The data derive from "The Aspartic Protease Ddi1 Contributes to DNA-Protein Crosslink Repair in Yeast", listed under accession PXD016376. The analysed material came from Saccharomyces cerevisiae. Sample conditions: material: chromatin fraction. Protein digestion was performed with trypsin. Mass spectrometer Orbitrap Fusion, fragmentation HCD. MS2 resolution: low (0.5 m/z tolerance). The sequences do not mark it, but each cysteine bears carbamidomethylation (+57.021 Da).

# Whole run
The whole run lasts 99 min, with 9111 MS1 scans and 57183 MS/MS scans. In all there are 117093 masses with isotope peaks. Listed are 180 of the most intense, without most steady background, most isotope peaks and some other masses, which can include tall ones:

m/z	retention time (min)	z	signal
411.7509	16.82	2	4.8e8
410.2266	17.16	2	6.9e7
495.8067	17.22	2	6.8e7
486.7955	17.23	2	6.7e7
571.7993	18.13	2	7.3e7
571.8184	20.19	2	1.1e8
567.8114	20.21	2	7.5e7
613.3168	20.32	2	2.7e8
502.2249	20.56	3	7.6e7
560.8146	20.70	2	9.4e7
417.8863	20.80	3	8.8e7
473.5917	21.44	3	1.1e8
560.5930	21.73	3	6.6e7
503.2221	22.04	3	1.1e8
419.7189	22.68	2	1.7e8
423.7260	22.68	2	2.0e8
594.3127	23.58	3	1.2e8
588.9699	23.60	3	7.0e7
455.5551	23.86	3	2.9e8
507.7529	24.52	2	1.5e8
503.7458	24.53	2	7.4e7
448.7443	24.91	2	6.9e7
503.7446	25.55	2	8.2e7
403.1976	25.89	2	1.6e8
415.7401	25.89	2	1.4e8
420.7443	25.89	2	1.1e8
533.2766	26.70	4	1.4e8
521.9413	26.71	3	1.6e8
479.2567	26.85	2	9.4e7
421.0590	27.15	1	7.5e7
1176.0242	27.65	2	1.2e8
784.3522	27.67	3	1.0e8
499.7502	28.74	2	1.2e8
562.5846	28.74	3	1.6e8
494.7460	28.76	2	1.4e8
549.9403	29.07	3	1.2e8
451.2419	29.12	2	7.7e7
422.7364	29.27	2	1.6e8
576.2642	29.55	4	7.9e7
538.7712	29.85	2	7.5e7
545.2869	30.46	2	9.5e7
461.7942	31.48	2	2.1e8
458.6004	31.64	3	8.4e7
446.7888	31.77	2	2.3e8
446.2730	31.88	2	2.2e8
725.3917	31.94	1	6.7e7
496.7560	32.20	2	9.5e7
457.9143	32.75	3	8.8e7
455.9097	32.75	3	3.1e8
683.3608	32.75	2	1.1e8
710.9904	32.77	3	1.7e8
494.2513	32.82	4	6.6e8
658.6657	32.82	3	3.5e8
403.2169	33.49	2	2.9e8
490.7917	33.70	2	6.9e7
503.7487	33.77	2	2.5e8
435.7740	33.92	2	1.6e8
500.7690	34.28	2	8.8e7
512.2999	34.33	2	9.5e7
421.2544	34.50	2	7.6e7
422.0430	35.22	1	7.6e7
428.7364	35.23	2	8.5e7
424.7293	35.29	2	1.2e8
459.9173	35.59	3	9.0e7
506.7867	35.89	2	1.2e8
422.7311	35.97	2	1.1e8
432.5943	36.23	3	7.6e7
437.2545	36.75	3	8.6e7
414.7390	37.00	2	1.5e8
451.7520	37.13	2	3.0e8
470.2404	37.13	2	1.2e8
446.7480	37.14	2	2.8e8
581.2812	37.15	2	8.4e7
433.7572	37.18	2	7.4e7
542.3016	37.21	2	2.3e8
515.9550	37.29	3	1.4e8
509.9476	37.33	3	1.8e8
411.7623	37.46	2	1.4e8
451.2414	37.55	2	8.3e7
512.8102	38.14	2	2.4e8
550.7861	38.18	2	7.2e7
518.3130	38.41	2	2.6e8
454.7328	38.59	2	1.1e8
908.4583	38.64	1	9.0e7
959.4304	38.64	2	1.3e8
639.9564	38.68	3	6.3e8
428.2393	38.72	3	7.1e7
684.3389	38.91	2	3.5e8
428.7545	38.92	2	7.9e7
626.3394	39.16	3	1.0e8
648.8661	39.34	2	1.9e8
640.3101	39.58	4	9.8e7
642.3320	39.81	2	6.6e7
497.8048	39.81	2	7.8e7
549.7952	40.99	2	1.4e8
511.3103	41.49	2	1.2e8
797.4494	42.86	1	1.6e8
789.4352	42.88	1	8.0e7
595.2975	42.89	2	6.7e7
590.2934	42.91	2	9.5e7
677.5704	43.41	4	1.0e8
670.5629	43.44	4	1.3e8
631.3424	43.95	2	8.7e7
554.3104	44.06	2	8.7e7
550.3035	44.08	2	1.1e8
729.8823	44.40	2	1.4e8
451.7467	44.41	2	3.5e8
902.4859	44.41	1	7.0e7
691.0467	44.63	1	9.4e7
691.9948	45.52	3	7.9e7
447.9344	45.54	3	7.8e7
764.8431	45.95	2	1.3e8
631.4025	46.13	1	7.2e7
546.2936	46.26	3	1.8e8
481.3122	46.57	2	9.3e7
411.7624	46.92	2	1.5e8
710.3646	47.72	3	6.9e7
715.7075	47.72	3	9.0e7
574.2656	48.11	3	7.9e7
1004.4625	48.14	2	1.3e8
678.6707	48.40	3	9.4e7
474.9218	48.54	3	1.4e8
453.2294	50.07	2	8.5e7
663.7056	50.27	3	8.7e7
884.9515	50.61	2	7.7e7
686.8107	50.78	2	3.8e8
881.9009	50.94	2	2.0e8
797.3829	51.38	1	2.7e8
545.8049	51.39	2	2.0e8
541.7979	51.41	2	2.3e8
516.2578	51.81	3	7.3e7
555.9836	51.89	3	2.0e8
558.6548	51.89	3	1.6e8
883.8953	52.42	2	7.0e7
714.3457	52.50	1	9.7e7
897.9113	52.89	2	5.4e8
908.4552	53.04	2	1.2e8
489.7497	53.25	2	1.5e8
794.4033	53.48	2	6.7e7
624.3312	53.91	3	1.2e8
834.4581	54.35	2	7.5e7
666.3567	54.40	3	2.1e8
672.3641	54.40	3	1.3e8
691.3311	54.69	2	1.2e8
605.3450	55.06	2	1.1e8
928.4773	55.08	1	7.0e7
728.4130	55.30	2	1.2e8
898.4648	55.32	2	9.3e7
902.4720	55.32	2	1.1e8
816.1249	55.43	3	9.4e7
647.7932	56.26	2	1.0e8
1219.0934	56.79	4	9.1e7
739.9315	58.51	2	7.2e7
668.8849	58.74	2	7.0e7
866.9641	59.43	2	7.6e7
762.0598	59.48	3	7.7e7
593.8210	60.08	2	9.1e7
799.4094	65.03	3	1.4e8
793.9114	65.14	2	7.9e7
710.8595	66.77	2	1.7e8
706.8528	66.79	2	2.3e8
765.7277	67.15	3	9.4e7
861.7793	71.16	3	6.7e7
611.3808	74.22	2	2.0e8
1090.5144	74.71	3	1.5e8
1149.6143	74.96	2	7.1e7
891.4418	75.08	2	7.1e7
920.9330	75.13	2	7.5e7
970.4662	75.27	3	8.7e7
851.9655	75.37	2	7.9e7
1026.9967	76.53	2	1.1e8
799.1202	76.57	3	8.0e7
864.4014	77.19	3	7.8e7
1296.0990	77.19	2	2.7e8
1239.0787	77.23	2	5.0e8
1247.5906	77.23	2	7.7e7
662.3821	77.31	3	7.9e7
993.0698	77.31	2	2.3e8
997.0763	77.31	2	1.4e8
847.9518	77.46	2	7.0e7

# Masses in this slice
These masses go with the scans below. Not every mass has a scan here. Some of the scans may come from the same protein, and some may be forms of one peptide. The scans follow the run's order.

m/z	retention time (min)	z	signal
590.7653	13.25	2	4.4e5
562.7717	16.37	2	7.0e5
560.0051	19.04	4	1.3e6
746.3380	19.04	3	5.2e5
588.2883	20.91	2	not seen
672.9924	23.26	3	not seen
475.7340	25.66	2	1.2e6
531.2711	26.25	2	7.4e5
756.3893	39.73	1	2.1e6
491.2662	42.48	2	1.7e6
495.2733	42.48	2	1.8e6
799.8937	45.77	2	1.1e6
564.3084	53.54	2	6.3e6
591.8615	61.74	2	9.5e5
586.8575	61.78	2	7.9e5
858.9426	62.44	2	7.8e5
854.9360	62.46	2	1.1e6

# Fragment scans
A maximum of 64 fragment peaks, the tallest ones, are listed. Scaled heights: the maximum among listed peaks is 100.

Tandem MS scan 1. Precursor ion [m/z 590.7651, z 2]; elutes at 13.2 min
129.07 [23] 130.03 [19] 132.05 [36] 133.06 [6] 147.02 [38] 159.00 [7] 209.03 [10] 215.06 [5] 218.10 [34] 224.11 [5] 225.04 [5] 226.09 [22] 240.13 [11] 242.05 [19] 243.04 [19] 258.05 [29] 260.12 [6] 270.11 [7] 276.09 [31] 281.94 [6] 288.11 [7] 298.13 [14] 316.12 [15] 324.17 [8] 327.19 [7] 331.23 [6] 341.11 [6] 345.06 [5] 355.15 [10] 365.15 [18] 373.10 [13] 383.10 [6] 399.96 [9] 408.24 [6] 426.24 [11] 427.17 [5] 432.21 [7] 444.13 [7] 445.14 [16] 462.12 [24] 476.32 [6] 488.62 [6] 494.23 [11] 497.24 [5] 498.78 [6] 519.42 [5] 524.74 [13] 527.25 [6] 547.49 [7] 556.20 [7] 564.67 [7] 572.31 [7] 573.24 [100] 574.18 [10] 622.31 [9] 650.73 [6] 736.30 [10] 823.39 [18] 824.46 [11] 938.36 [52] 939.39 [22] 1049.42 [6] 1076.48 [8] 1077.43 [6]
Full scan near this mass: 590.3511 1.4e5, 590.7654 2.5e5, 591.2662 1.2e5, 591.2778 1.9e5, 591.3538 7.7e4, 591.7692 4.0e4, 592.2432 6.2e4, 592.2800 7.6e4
First choice: NQDSNQEFAK
Certainty: 99%
From: Dolichyl-diphosphooligosaccharide--protein glycosyltransferase subunit WBP1 (WBP1, P33767)
Annotated peaks:
938.36 → y(8)
147.02 → y(1)
218.10 → y(2)
129.07 → y(1)-H2O
226.09 → b(2)-NH3
939.39 → y(8) isotope
243.04 → b(2)
823.39 → y(7)
365.15 → y(3)
445.14 → b(4)
524.74 → y(9)-H2O++
824.46 → y(7) isotope
494.23 → y(4)
736.30 → y(6)
622.31 → y(5)
1049.42 → y(9)-NH3
341.11 → b(3)-NH3
215.06 → a(2)
225.04 → b(2)-H2O

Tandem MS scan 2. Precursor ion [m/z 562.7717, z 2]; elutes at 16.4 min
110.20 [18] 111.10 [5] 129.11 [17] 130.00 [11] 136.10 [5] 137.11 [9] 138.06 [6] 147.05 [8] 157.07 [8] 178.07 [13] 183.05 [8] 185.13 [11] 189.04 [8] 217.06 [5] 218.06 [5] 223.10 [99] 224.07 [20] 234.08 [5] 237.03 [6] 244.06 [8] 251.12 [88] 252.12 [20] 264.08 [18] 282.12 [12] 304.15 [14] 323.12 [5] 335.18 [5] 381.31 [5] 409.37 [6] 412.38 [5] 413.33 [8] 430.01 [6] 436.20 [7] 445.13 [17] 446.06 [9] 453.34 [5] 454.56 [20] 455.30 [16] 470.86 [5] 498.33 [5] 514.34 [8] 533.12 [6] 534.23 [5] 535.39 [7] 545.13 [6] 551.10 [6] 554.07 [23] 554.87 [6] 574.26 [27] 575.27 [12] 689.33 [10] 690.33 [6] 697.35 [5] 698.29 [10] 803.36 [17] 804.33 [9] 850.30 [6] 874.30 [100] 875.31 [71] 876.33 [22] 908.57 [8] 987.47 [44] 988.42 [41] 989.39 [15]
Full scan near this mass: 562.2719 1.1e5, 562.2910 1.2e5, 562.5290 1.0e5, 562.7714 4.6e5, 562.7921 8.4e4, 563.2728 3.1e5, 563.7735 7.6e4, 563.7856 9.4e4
First choice: HLANDEYPR(+10)
Certainty: 99%
From: Dolichyl-diphosphooligosaccharide--protein glycosyltransferase subunit WBP1 (WBP1, P33767)
Annotated peaks:
874.30 → y(7)
223.10 → a(2)
251.12 → b(2)
875.31 → y(7) isotope
987.47 → y(8)
574.26 → y(4)
554.07 → p-H2O++
264.08 → y(2)-H2O
445.13 → y(3)
803.36 → y(6)
304.15 → b(3)-H2O
575.27 → y(4) isotope
282.12 → y(2)
185.13 → y(1)
689.33 → y(5)
804.33 → y(6) isotope
436.20 → b(4)
551.10 → b(5)
533.12 → b(5)-H2O
690.33 → y(5) isotope
234.08 → b(2)-NH3
136.10 → Imm-Y

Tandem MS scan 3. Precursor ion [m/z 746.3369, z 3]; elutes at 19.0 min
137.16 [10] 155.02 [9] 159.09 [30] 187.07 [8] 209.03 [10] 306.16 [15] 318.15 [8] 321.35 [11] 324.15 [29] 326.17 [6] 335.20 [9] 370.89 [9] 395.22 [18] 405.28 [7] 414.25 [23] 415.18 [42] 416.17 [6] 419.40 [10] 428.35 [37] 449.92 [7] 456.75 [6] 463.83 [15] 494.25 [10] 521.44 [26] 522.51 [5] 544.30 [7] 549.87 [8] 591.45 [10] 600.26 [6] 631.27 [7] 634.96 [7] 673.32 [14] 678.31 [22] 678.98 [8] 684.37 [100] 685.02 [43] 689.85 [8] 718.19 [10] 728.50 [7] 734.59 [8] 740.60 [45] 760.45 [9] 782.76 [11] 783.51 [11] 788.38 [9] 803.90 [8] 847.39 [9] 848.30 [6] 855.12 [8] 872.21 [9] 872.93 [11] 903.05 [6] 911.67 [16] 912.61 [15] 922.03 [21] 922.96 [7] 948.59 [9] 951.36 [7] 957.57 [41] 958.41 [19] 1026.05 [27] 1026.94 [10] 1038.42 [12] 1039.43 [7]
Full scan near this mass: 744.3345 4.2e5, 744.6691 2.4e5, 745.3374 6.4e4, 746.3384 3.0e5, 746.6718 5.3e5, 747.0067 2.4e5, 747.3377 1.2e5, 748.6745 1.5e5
First choice: SVHAVHSHADGTSYDEEPYK(+8)
Certainty: 99%
From: Dolichyl-diphosphooligosaccharide--protein glycosyltransferase subunit WBP1 (WBP1, P33767)
Annotated peaks:
684.37 → y(18)+++
740.60 → p-H2O+++
415.18 → y(3)
957.57 → y(17)++
428.35 → b(8)++
159.09 → a(2)
324.15 → b(3)
1026.05 → y(18)++
521.44 → b(10)++
922.03 → y(16)++
395.22 → b(4)
306.16 → b(3)-H2O
463.83 → b(9)++
673.32 → y(5)
1038.42 → y(8)
782.76 → b(15)++
494.25 → b(5)
137.16 → y(1)-H2O
591.45 → b(12)-H2O++
872.21 → y(15)++
760.45 → y(13)++
788.38 → y(6)
847.39 → b(16)++
948.59 → y(17)-H2O++
155.02 → y(1)
549.87 → b(11)++
318.15 → y(2)
803.90 → y(14)++
187.07 → b(2)
631.27 → b(6)
544.30 → y(4)
951.36 → y(7)
1039.43 → y(8) isotope
600.26 → b(12)++
416.17 → y(3) isotope
903.05 → b(17)-H2O++

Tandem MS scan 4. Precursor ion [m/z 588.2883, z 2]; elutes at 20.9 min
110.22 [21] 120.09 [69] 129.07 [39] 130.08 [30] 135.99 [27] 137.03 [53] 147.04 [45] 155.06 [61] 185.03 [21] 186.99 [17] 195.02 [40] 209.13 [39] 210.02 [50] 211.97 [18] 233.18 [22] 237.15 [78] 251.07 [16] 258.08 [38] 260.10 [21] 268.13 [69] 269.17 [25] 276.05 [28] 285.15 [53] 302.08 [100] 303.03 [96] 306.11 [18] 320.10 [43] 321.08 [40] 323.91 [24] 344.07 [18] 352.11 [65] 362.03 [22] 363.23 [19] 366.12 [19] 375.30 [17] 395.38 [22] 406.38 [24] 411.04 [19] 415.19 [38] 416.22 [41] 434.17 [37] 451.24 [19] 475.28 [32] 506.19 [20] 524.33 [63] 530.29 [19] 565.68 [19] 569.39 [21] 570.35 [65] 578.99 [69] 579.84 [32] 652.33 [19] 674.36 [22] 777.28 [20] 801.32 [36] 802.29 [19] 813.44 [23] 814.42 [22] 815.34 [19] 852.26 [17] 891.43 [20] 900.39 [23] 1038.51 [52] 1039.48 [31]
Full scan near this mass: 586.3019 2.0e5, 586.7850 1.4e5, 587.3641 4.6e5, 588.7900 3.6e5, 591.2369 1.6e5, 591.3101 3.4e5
First choice: HGESIYNVEK
Certainty: 99%
From: Fructose-2,6-bisphosphatase (FBP26, P32604)
Annotated peaks:
578.99 → p-H2O++
524.33 → b(5)
1038.51 → y(9)
147.04 → y(1)
195.02 → b(2)
129.07 → y(1)-H2O
801.32 → b(7)
1039.48 → y(9) isotope
276.05 → y(2)
135.99 → Imm-Y
900.39 → b(8)
506.19 → b(5)-H2O
652.33 → y(5)
411.04 → b(4)
802.29 → b(7) isotope
306.11 → b(3)-H2O
375.30 → y(3)

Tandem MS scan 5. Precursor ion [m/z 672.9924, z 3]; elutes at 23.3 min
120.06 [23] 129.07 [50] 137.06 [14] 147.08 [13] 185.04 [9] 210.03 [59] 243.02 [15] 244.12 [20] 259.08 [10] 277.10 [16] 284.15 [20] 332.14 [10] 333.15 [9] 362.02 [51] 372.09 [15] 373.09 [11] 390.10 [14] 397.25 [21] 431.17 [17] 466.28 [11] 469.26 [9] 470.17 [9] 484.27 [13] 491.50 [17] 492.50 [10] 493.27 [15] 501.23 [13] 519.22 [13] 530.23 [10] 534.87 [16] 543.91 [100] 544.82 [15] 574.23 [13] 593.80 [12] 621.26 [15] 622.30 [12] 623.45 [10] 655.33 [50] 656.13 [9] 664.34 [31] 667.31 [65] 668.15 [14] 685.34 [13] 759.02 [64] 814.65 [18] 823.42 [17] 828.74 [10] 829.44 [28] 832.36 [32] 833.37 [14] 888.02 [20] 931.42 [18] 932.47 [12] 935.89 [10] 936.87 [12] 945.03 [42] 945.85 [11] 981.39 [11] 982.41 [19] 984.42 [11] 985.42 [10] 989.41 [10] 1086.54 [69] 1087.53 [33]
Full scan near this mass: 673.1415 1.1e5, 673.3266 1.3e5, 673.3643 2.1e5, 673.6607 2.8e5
First choice: KNEEPSFVPGQERGEGEK
Certainty: 99%
From: Ribosome biogenesis protein BMS1 (BMS1, Q08965)
Annotated peaks:
543.91 → y(10)++
1086.54 → y(10)
759.02 → y(14)++
129.07 → y(1)-H2O
945.03 → y(17)++
1087.53 → y(10) isotope
832.36 → b(7)
120.06 → Imm-F
888.02 → y(16)++
931.42 → b(8)
823.42 → y(15)++
372.09 → b(3)
243.02 → b(2)
833.37 → b(7) isotope
147.08 → y(1)
685.34 → b(6)
501.23 → b(4)
484.27 → b(4)-NH3
519.22 → y(5)
466.28 → b(8)++
259.08 → y(2)-NH3
935.89 → b(17)++ or y(17)-H2O++
989.41 → y(9)

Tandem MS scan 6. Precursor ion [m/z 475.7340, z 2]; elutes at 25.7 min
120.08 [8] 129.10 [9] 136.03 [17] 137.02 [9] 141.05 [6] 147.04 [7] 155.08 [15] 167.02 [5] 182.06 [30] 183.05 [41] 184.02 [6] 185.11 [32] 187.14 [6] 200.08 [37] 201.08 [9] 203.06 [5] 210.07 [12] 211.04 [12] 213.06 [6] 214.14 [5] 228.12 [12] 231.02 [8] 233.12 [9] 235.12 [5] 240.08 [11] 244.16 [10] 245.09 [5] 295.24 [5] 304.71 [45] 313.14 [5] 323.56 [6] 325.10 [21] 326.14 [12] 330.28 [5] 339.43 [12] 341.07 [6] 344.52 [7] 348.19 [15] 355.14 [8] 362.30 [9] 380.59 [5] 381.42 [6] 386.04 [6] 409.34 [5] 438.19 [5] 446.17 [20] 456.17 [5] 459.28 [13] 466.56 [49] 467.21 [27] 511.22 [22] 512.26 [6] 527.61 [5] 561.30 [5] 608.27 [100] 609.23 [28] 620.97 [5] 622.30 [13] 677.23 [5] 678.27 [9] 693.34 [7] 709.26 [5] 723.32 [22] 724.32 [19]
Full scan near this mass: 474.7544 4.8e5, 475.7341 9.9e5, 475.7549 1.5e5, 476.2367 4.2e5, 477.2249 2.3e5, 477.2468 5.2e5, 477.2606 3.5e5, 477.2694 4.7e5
First choice: QVDPYYR(+10)
Certainty: 99%
From: Dolichyl-diphosphooligosaccharide--protein glycosyltransferase subunit WBP1 (WBP1, P33767)
Annotated peaks:
608.27 → y(4)
466.56 → p-H2O++
304.71 → y(4)++
200.08 → a(2)
185.11 → y(1)
609.23 → y(4) isotope
511.22 → y(3)
723.32 → y(5)
325.10 → b(3)-H2O
136.03 → Imm-Y
348.19 → y(2)
211.04 → b(2)-NH3
210.07 → b(2)-H2O
228.12 → b(2)
362.30 → y(5)++
512.26 → y(3) isotope
167.02 → y(1)-H2O

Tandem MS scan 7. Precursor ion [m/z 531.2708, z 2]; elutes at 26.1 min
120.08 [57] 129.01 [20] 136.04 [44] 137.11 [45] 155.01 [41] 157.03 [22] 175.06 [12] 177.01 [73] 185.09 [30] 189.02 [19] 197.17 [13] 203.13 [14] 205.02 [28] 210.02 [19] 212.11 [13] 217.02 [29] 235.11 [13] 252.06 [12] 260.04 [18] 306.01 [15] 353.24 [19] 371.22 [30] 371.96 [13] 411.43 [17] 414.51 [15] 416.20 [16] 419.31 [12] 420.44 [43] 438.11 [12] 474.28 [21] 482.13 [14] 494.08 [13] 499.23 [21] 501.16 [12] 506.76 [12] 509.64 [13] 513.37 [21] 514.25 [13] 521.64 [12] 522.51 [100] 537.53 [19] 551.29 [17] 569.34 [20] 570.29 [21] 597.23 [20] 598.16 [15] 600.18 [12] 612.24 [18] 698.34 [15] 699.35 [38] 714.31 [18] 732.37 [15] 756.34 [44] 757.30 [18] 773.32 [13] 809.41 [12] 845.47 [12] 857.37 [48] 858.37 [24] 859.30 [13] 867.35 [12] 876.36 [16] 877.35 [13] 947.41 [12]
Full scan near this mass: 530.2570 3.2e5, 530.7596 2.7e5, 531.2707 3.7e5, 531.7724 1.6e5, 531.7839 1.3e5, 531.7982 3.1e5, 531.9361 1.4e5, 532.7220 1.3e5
First choice: GFTGSLQSEK(+8)
Certainty: 99%
From: Ran-specific GTPase-activating protein 2 (YRB2, P40517)
Annotated peaks:
522.51 → p-H2O++
177.01 → a(2)
120.08 → Imm-F
857.37 → y(8)
137.11 → y(1)-H2O
756.34 → y(7)
155.01 → y(1)
699.35 → y(6)
371.22 → y(3)
205.02 → b(2)
858.37 → y(8) isotope
499.23 → y(4)
612.24 → y(5)
757.30 → y(7) isotope
306.01 → b(3)

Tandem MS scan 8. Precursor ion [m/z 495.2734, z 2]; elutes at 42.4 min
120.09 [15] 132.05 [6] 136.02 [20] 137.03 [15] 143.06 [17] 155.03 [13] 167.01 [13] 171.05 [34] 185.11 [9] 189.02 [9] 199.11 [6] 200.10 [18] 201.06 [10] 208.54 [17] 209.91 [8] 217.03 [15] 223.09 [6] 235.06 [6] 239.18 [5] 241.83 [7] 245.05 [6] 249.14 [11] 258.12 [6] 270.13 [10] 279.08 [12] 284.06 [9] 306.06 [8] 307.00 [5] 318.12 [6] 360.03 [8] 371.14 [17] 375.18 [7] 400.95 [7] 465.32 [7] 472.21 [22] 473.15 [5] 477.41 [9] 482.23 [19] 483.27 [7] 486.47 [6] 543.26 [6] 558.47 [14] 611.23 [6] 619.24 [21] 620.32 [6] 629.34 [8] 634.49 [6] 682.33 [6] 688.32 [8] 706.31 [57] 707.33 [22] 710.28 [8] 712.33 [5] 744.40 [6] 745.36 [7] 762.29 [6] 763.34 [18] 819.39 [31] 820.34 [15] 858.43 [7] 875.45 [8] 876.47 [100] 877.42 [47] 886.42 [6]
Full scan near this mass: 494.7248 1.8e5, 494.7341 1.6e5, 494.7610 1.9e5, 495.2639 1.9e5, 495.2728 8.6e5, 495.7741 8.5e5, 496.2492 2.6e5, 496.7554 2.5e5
First choice: IGLSFTTDK(+8)
Certainty: 99%
From: Dolichyl-diphosphooligosaccharide--protein glycosyltransferase subunit WBP1 (WBP1, P33767)
Annotated peaks:
876.47 → y(8)
706.31 → y(6)
877.42 → y(8) isotope
171.05 → b(2)
819.39 → y(7)
707.33 → y(6) isotope
472.21 → y(4)
619.24 → y(5) or b(6)
371.14 → y(3) or b(4)
143.06 → a(2)
120.09 → Imm-F
820.34 → y(7) isotope
155.03 → y(1)
270.13 → y(2)
284.06 → b(3)
688.32 → y(6)-H2O
858.43 → y(8)-H2O
473.15 → y(4) isotope

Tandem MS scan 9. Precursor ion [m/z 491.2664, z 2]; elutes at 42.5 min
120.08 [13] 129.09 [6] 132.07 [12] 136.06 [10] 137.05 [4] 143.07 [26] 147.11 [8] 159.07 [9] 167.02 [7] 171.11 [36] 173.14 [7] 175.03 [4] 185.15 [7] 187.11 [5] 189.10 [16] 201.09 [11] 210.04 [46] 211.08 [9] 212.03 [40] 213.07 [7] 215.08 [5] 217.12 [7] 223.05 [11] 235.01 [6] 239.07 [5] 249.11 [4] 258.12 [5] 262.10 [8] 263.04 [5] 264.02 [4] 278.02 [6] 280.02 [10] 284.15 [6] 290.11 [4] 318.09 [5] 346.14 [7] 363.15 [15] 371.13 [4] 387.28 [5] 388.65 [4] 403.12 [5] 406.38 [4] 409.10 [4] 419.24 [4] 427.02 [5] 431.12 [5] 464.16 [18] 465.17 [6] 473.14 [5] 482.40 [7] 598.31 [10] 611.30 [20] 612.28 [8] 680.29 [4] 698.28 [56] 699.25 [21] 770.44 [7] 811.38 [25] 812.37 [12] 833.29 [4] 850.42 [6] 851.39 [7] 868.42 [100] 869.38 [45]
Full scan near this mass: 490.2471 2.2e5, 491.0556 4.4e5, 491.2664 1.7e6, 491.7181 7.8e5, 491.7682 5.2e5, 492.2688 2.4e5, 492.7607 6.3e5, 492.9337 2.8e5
Against scan 8, the neutral mass is about 8.01 Da lighter. Recurring here: scan 8's b(2) and b(3). Moved by the same mass: that scan's y(1) to 147.11, y(2) to 262.10, y(4) to 464.16, y(6) to 698.28, y(7) to 811.38.
First choice: IGLSFTTDK
Certainty: 99%
From: Dolichyl-diphosphooligosaccharide--protein glycosyltransferase subunit WBP1 (WBP1, P33767)
Annotated peaks:
868.42 → y(8)
698.28 → y(6)
869.38 → y(8) isotope
171.11 → b(2)
143.07 → a(2)
811.38 → y(7)
699.25 → y(6) isotope
611.30 → y(5)
464.16 → y(4)
363.15 → y(3)
120.08 → Imm-F
812.37 → y(7) isotope
262.10 → y(2)
147.11 → y(1)
612.28 → y(5) isotope
851.39 → y(8)-NH3
346.14 → y(3)-NH3
129.09 → y(1)-H2O
850.42 → y(8)-H2O
284.15 → b(3)
465.17 → y(4) isotope
371.13 → b(4)
680.29 → y(6)-H2O

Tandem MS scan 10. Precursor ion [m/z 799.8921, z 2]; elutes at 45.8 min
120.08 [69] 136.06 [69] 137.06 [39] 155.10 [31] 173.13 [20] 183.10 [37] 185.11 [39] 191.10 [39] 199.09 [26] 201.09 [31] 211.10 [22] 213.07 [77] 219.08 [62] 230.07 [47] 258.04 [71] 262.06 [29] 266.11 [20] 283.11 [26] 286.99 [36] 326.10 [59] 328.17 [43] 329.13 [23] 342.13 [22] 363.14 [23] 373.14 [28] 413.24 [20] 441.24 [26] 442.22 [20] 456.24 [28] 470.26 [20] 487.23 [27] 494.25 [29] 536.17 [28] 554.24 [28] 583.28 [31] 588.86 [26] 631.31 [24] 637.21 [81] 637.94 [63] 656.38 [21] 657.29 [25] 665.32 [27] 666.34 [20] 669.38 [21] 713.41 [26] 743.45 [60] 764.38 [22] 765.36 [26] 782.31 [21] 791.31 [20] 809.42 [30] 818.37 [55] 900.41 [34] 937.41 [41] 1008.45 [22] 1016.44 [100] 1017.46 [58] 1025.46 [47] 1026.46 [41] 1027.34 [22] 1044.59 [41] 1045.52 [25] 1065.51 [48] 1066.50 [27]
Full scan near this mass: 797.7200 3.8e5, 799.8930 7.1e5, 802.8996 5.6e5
First choice: LPDPCPTPFYQQK(+8)
Certainty: 99%
From: Ribosome biogenesis protein BMS1 (BMS1, Q08965)
Annotated peaks:
1016.44 → y(8)
637.21 → y(10)++
120.08 → Imm-F
136.06 → Imm-Y
743.45 → y(12)++
326.10 → b(3)
1017.46 → y(8) isotope
818.37 → y(6)
1025.46 → b(9)
183.10 → a(2)
583.28 → b(5)
155.10 → y(1)
588.86 → y(9)++
283.11 → y(2)
211.10 → b(2)
266.11 → y(2)-NH3

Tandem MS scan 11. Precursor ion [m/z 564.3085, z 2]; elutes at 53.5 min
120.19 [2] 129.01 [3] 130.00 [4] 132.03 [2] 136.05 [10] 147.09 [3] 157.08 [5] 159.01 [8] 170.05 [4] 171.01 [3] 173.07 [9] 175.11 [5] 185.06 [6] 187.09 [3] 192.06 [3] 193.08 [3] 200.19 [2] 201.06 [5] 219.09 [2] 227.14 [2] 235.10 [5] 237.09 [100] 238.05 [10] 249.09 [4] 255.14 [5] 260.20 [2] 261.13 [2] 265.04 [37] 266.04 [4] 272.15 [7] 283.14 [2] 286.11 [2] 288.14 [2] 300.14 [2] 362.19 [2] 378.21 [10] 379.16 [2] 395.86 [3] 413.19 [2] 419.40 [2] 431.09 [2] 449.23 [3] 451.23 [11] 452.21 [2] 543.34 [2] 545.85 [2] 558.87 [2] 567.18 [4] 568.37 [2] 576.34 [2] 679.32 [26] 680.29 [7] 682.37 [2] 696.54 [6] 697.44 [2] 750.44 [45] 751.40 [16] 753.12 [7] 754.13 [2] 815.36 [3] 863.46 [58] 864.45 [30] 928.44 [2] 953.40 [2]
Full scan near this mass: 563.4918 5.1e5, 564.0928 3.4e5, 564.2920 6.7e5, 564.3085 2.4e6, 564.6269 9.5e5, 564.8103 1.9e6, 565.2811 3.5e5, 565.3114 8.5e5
First choice: TYLESRIVF
Certainty: 60%
From: Fructose-2,6-bisphosphatase (FBP26, P32604), if the peptide is right
Annotated peaks:
237.09 → a(2)
863.46 → y(7)
750.44 → y(6)
265.04 → y(2) or b(2)
864.45 → y(7) isotope
751.40 → y(6) isotope
136.05 → Imm-Y
378.21 → b(3) or y(3)
120.19 → Imm-F

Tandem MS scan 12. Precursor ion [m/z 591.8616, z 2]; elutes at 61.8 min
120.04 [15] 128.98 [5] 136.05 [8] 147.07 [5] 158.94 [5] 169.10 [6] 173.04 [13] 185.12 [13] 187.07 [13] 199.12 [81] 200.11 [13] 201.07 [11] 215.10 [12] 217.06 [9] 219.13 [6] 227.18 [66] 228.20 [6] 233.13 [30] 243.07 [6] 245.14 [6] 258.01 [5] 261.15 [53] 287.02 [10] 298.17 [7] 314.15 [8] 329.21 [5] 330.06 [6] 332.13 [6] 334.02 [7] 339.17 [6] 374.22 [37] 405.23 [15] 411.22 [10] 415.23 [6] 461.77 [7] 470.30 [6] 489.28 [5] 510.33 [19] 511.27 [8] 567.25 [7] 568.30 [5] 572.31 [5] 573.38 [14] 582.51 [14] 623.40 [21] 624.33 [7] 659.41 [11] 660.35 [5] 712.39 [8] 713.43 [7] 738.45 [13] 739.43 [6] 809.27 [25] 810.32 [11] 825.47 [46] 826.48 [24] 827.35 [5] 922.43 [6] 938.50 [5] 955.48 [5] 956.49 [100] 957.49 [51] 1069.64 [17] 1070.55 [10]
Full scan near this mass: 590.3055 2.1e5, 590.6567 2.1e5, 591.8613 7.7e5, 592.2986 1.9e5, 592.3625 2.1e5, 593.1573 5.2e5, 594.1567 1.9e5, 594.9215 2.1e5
First choice: ILMSDIVILR(+10)
Certainty: 99%
From: Ribosome biogenesis protein BMS1 (BMS1, Q08965)
Annotated peaks:
956.49 → y(8)
199.12 → a(2)
227.18 → b(2)
957.49 → y(8) isotope
825.47 → y(7)
826.48 → y(7) isotope
623.40 → y(5)
510.33 → y(4)
1069.64 → y(9)
185.12 → y(1)
738.45 → y(6)
411.22 → y(3)
1070.55 → y(9) isotope
511.27 → y(4) isotope
624.33 → y(5) isotope
298.17 → y(2)
739.43 → y(6) isotope
938.50 → y(8)-H2O

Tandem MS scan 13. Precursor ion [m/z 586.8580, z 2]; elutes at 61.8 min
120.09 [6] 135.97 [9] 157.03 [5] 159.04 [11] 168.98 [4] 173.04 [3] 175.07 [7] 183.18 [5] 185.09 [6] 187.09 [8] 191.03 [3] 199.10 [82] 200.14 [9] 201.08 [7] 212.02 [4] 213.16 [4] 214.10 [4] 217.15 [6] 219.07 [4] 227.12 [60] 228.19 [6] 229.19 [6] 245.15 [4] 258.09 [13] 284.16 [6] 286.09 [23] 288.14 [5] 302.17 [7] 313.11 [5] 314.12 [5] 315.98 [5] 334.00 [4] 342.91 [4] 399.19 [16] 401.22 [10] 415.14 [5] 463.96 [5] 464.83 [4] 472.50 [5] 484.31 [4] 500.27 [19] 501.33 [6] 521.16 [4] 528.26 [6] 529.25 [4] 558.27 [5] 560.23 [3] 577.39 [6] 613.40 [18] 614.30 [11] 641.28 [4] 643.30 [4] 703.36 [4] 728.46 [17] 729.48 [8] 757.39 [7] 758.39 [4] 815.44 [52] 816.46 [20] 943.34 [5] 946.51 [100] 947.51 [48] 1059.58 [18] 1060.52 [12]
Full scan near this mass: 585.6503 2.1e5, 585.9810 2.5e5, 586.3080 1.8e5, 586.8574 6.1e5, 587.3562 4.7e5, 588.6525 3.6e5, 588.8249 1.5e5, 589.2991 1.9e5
Relative to scan 12, the neutral mass is about 10.01 Da lighter. Shared peaks include that scan's b(2). Shifted by that mass: that scan's y(1) to 175.07, y(2) to 288.14, y(3) to 401.22, y(4) to 500.27, y(5) to 613.40.
First choice: ILMSDIVILR
Certainty: 99%
From: Ribosome biogenesis protein BMS1 (BMS1, Q08965)
Annotated peaks:
946.51 → y(8)
199.10 → a(2)
227.12 → b(2)
815.44 → y(7)
947.51 → y(8) isotope
816.46 → y(7) isotope
500.27 → y(4)
1059.58 → y(9)
613.40 → y(5)
728.46 → y(6)
399.19 → y(7)-H2O++
1060.52 → y(9) isotope
401.22 → y(3)
729.48 → y(6) isotope
175.07 → y(1)
501.33 → y(4) isotope
288.14 → y(2)
157.03 → y(1)-H2O
560.23 → b(5)

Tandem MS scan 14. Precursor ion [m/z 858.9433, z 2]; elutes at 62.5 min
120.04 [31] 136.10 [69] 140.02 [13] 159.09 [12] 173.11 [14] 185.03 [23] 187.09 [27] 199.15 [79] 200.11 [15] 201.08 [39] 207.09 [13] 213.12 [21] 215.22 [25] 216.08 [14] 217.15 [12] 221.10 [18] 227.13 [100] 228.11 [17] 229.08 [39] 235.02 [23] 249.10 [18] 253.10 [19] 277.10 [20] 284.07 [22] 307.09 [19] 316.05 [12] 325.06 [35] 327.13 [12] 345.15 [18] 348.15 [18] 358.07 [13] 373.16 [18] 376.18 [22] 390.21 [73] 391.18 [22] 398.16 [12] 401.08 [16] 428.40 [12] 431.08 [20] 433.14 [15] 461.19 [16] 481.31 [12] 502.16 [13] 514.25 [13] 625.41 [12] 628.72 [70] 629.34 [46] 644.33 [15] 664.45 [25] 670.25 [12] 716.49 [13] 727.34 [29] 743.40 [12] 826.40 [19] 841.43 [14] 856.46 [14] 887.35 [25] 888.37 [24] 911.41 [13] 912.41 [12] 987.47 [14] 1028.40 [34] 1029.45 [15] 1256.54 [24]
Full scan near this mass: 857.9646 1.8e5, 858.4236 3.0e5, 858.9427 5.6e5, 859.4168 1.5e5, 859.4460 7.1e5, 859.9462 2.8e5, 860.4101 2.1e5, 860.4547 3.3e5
First choice: LIYAPMSDVGGVLMDK(+8)
Certainty: 99%
From: Ribosome biogenesis protein BMS1 (BMS1, Q08965)
Annotated peaks:
227.13 → b(2)
199.15 → a(2)
390.21 → b(3)
628.72 → y(12)++
136.10 → Imm-Y
1028.40 → y(10)
727.34 → y(7)
664.45 → y(13)++
1256.54 → y(12)
391.18 → b(3) isotope
253.10 → y(2)-NH3
826.40 → y(8)
461.19 → b(4)
401.08 → y(3)
514.25 → y(4)
670.25 → y(6)

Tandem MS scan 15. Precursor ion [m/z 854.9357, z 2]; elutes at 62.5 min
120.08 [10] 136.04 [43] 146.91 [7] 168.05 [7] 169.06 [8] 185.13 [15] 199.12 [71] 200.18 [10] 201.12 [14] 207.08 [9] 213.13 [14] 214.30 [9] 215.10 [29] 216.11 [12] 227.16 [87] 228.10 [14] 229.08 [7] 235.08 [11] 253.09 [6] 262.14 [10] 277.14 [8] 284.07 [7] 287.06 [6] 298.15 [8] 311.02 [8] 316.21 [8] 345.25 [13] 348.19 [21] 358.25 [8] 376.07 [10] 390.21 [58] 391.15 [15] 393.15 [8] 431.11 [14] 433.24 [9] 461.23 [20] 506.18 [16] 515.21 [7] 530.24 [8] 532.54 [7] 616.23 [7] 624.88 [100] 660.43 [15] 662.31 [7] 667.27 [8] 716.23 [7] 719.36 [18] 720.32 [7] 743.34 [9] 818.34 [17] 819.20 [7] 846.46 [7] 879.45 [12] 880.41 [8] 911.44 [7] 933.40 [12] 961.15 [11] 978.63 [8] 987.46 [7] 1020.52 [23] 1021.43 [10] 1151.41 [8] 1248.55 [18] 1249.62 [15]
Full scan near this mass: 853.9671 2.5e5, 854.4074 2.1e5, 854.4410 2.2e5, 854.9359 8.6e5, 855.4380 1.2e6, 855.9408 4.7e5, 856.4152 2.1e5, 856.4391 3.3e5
Relative to scan 14, this peptide measures about 8.02 Da lighter. The peaks in common include scan 14's b(2), b(3) and b(4). Moved by the same mass: scan 14's y(3) to 393.15, y(4) to 506.18, y(6) to 662.31, y(7) to 719.36, y(8) to 818.34.
First choice: LIYAPMSDVGGVLMDK
Certainty: 99%
From: Ribosome biogenesis protein BMS1 (BMS1, Q08965)
Annotated peaks:
624.88 → y(12)++
227.16 → b(2)
199.12 → a(2)
390.21 → b(3)
136.04 → Imm-Y
1020.52 → y(10)
461.23 → b(4)
719.36 → y(7)
1248.55 → y(12)
818.34 → y(8)
506.18 → y(4)
660.43 → y(13)++
391.15 → b(3) isotope
1249.62 → y(12) isotope
933.40 → y(9)
262.14 → y(2)
1021.43 → y(10) isotope
376.07 → y(3)-NH3
433.24 → a(4)
393.15 → y(3)
1151.41 → y(11)
530.24 → a(5)
662.31 → y(6)
720.32 → y(7) isotope
819.20 → y(8) isotope

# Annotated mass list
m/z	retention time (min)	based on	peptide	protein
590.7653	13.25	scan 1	NQDSNQEFAK	WBP1
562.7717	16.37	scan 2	HLANDEYPR(+10)	WBP1
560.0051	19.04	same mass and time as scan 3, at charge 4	SVHAVHSHADGTSYDEEPYK(+8)	WBP1
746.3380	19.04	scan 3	SVHAVHSHADGTSYDEEPYK(+8)	WBP1
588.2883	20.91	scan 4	HGESIYNVEK	FBP26
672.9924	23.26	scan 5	KNEEPSFVPGQERGEGEK	BMS1
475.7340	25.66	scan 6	QVDPYYR(+10)	WBP1
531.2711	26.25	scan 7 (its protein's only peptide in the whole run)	GFTGSLQSEK(+8)	YRB2 (rests on one peptide)
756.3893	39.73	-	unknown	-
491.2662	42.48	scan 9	IGLSFTTDK	WBP1
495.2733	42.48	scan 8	IGLSFTTDK(+8)	WBP1
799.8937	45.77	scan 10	LPDPCPTPFYQQK(+8)	BMS1
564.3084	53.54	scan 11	TYLESRIVF (uncertain)	FBP26, if the peptide is right
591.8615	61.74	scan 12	ILMSDIVILR(+10)	BMS1
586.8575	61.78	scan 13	ILMSDIVILR	BMS1
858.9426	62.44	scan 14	LIYAPMSDVGGVLMDK(+8)	BMS1
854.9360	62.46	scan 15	LIYAPMSDVGGVLMDK	BMS1

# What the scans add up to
- Scans 1, 2, 3, 6, 8 and 9: 5 peptides of Dolichyl-diphosphooligosaccharide--protein glycosyltransferase subunit WBP1 (WBP1, P33767). These scans cover residues 242-251, 266-285, 318-324, 362-370 and 377-385 of its 430 residues.
- Scans 5, 10, 12, 13, 14 and 15: 4 peptides of Ribosome biogenesis protein BMS1 (BMS1, Q08965). These scans cover residues 304-316, 353-368, 378-395 and 995-1004 of its 1183 residues.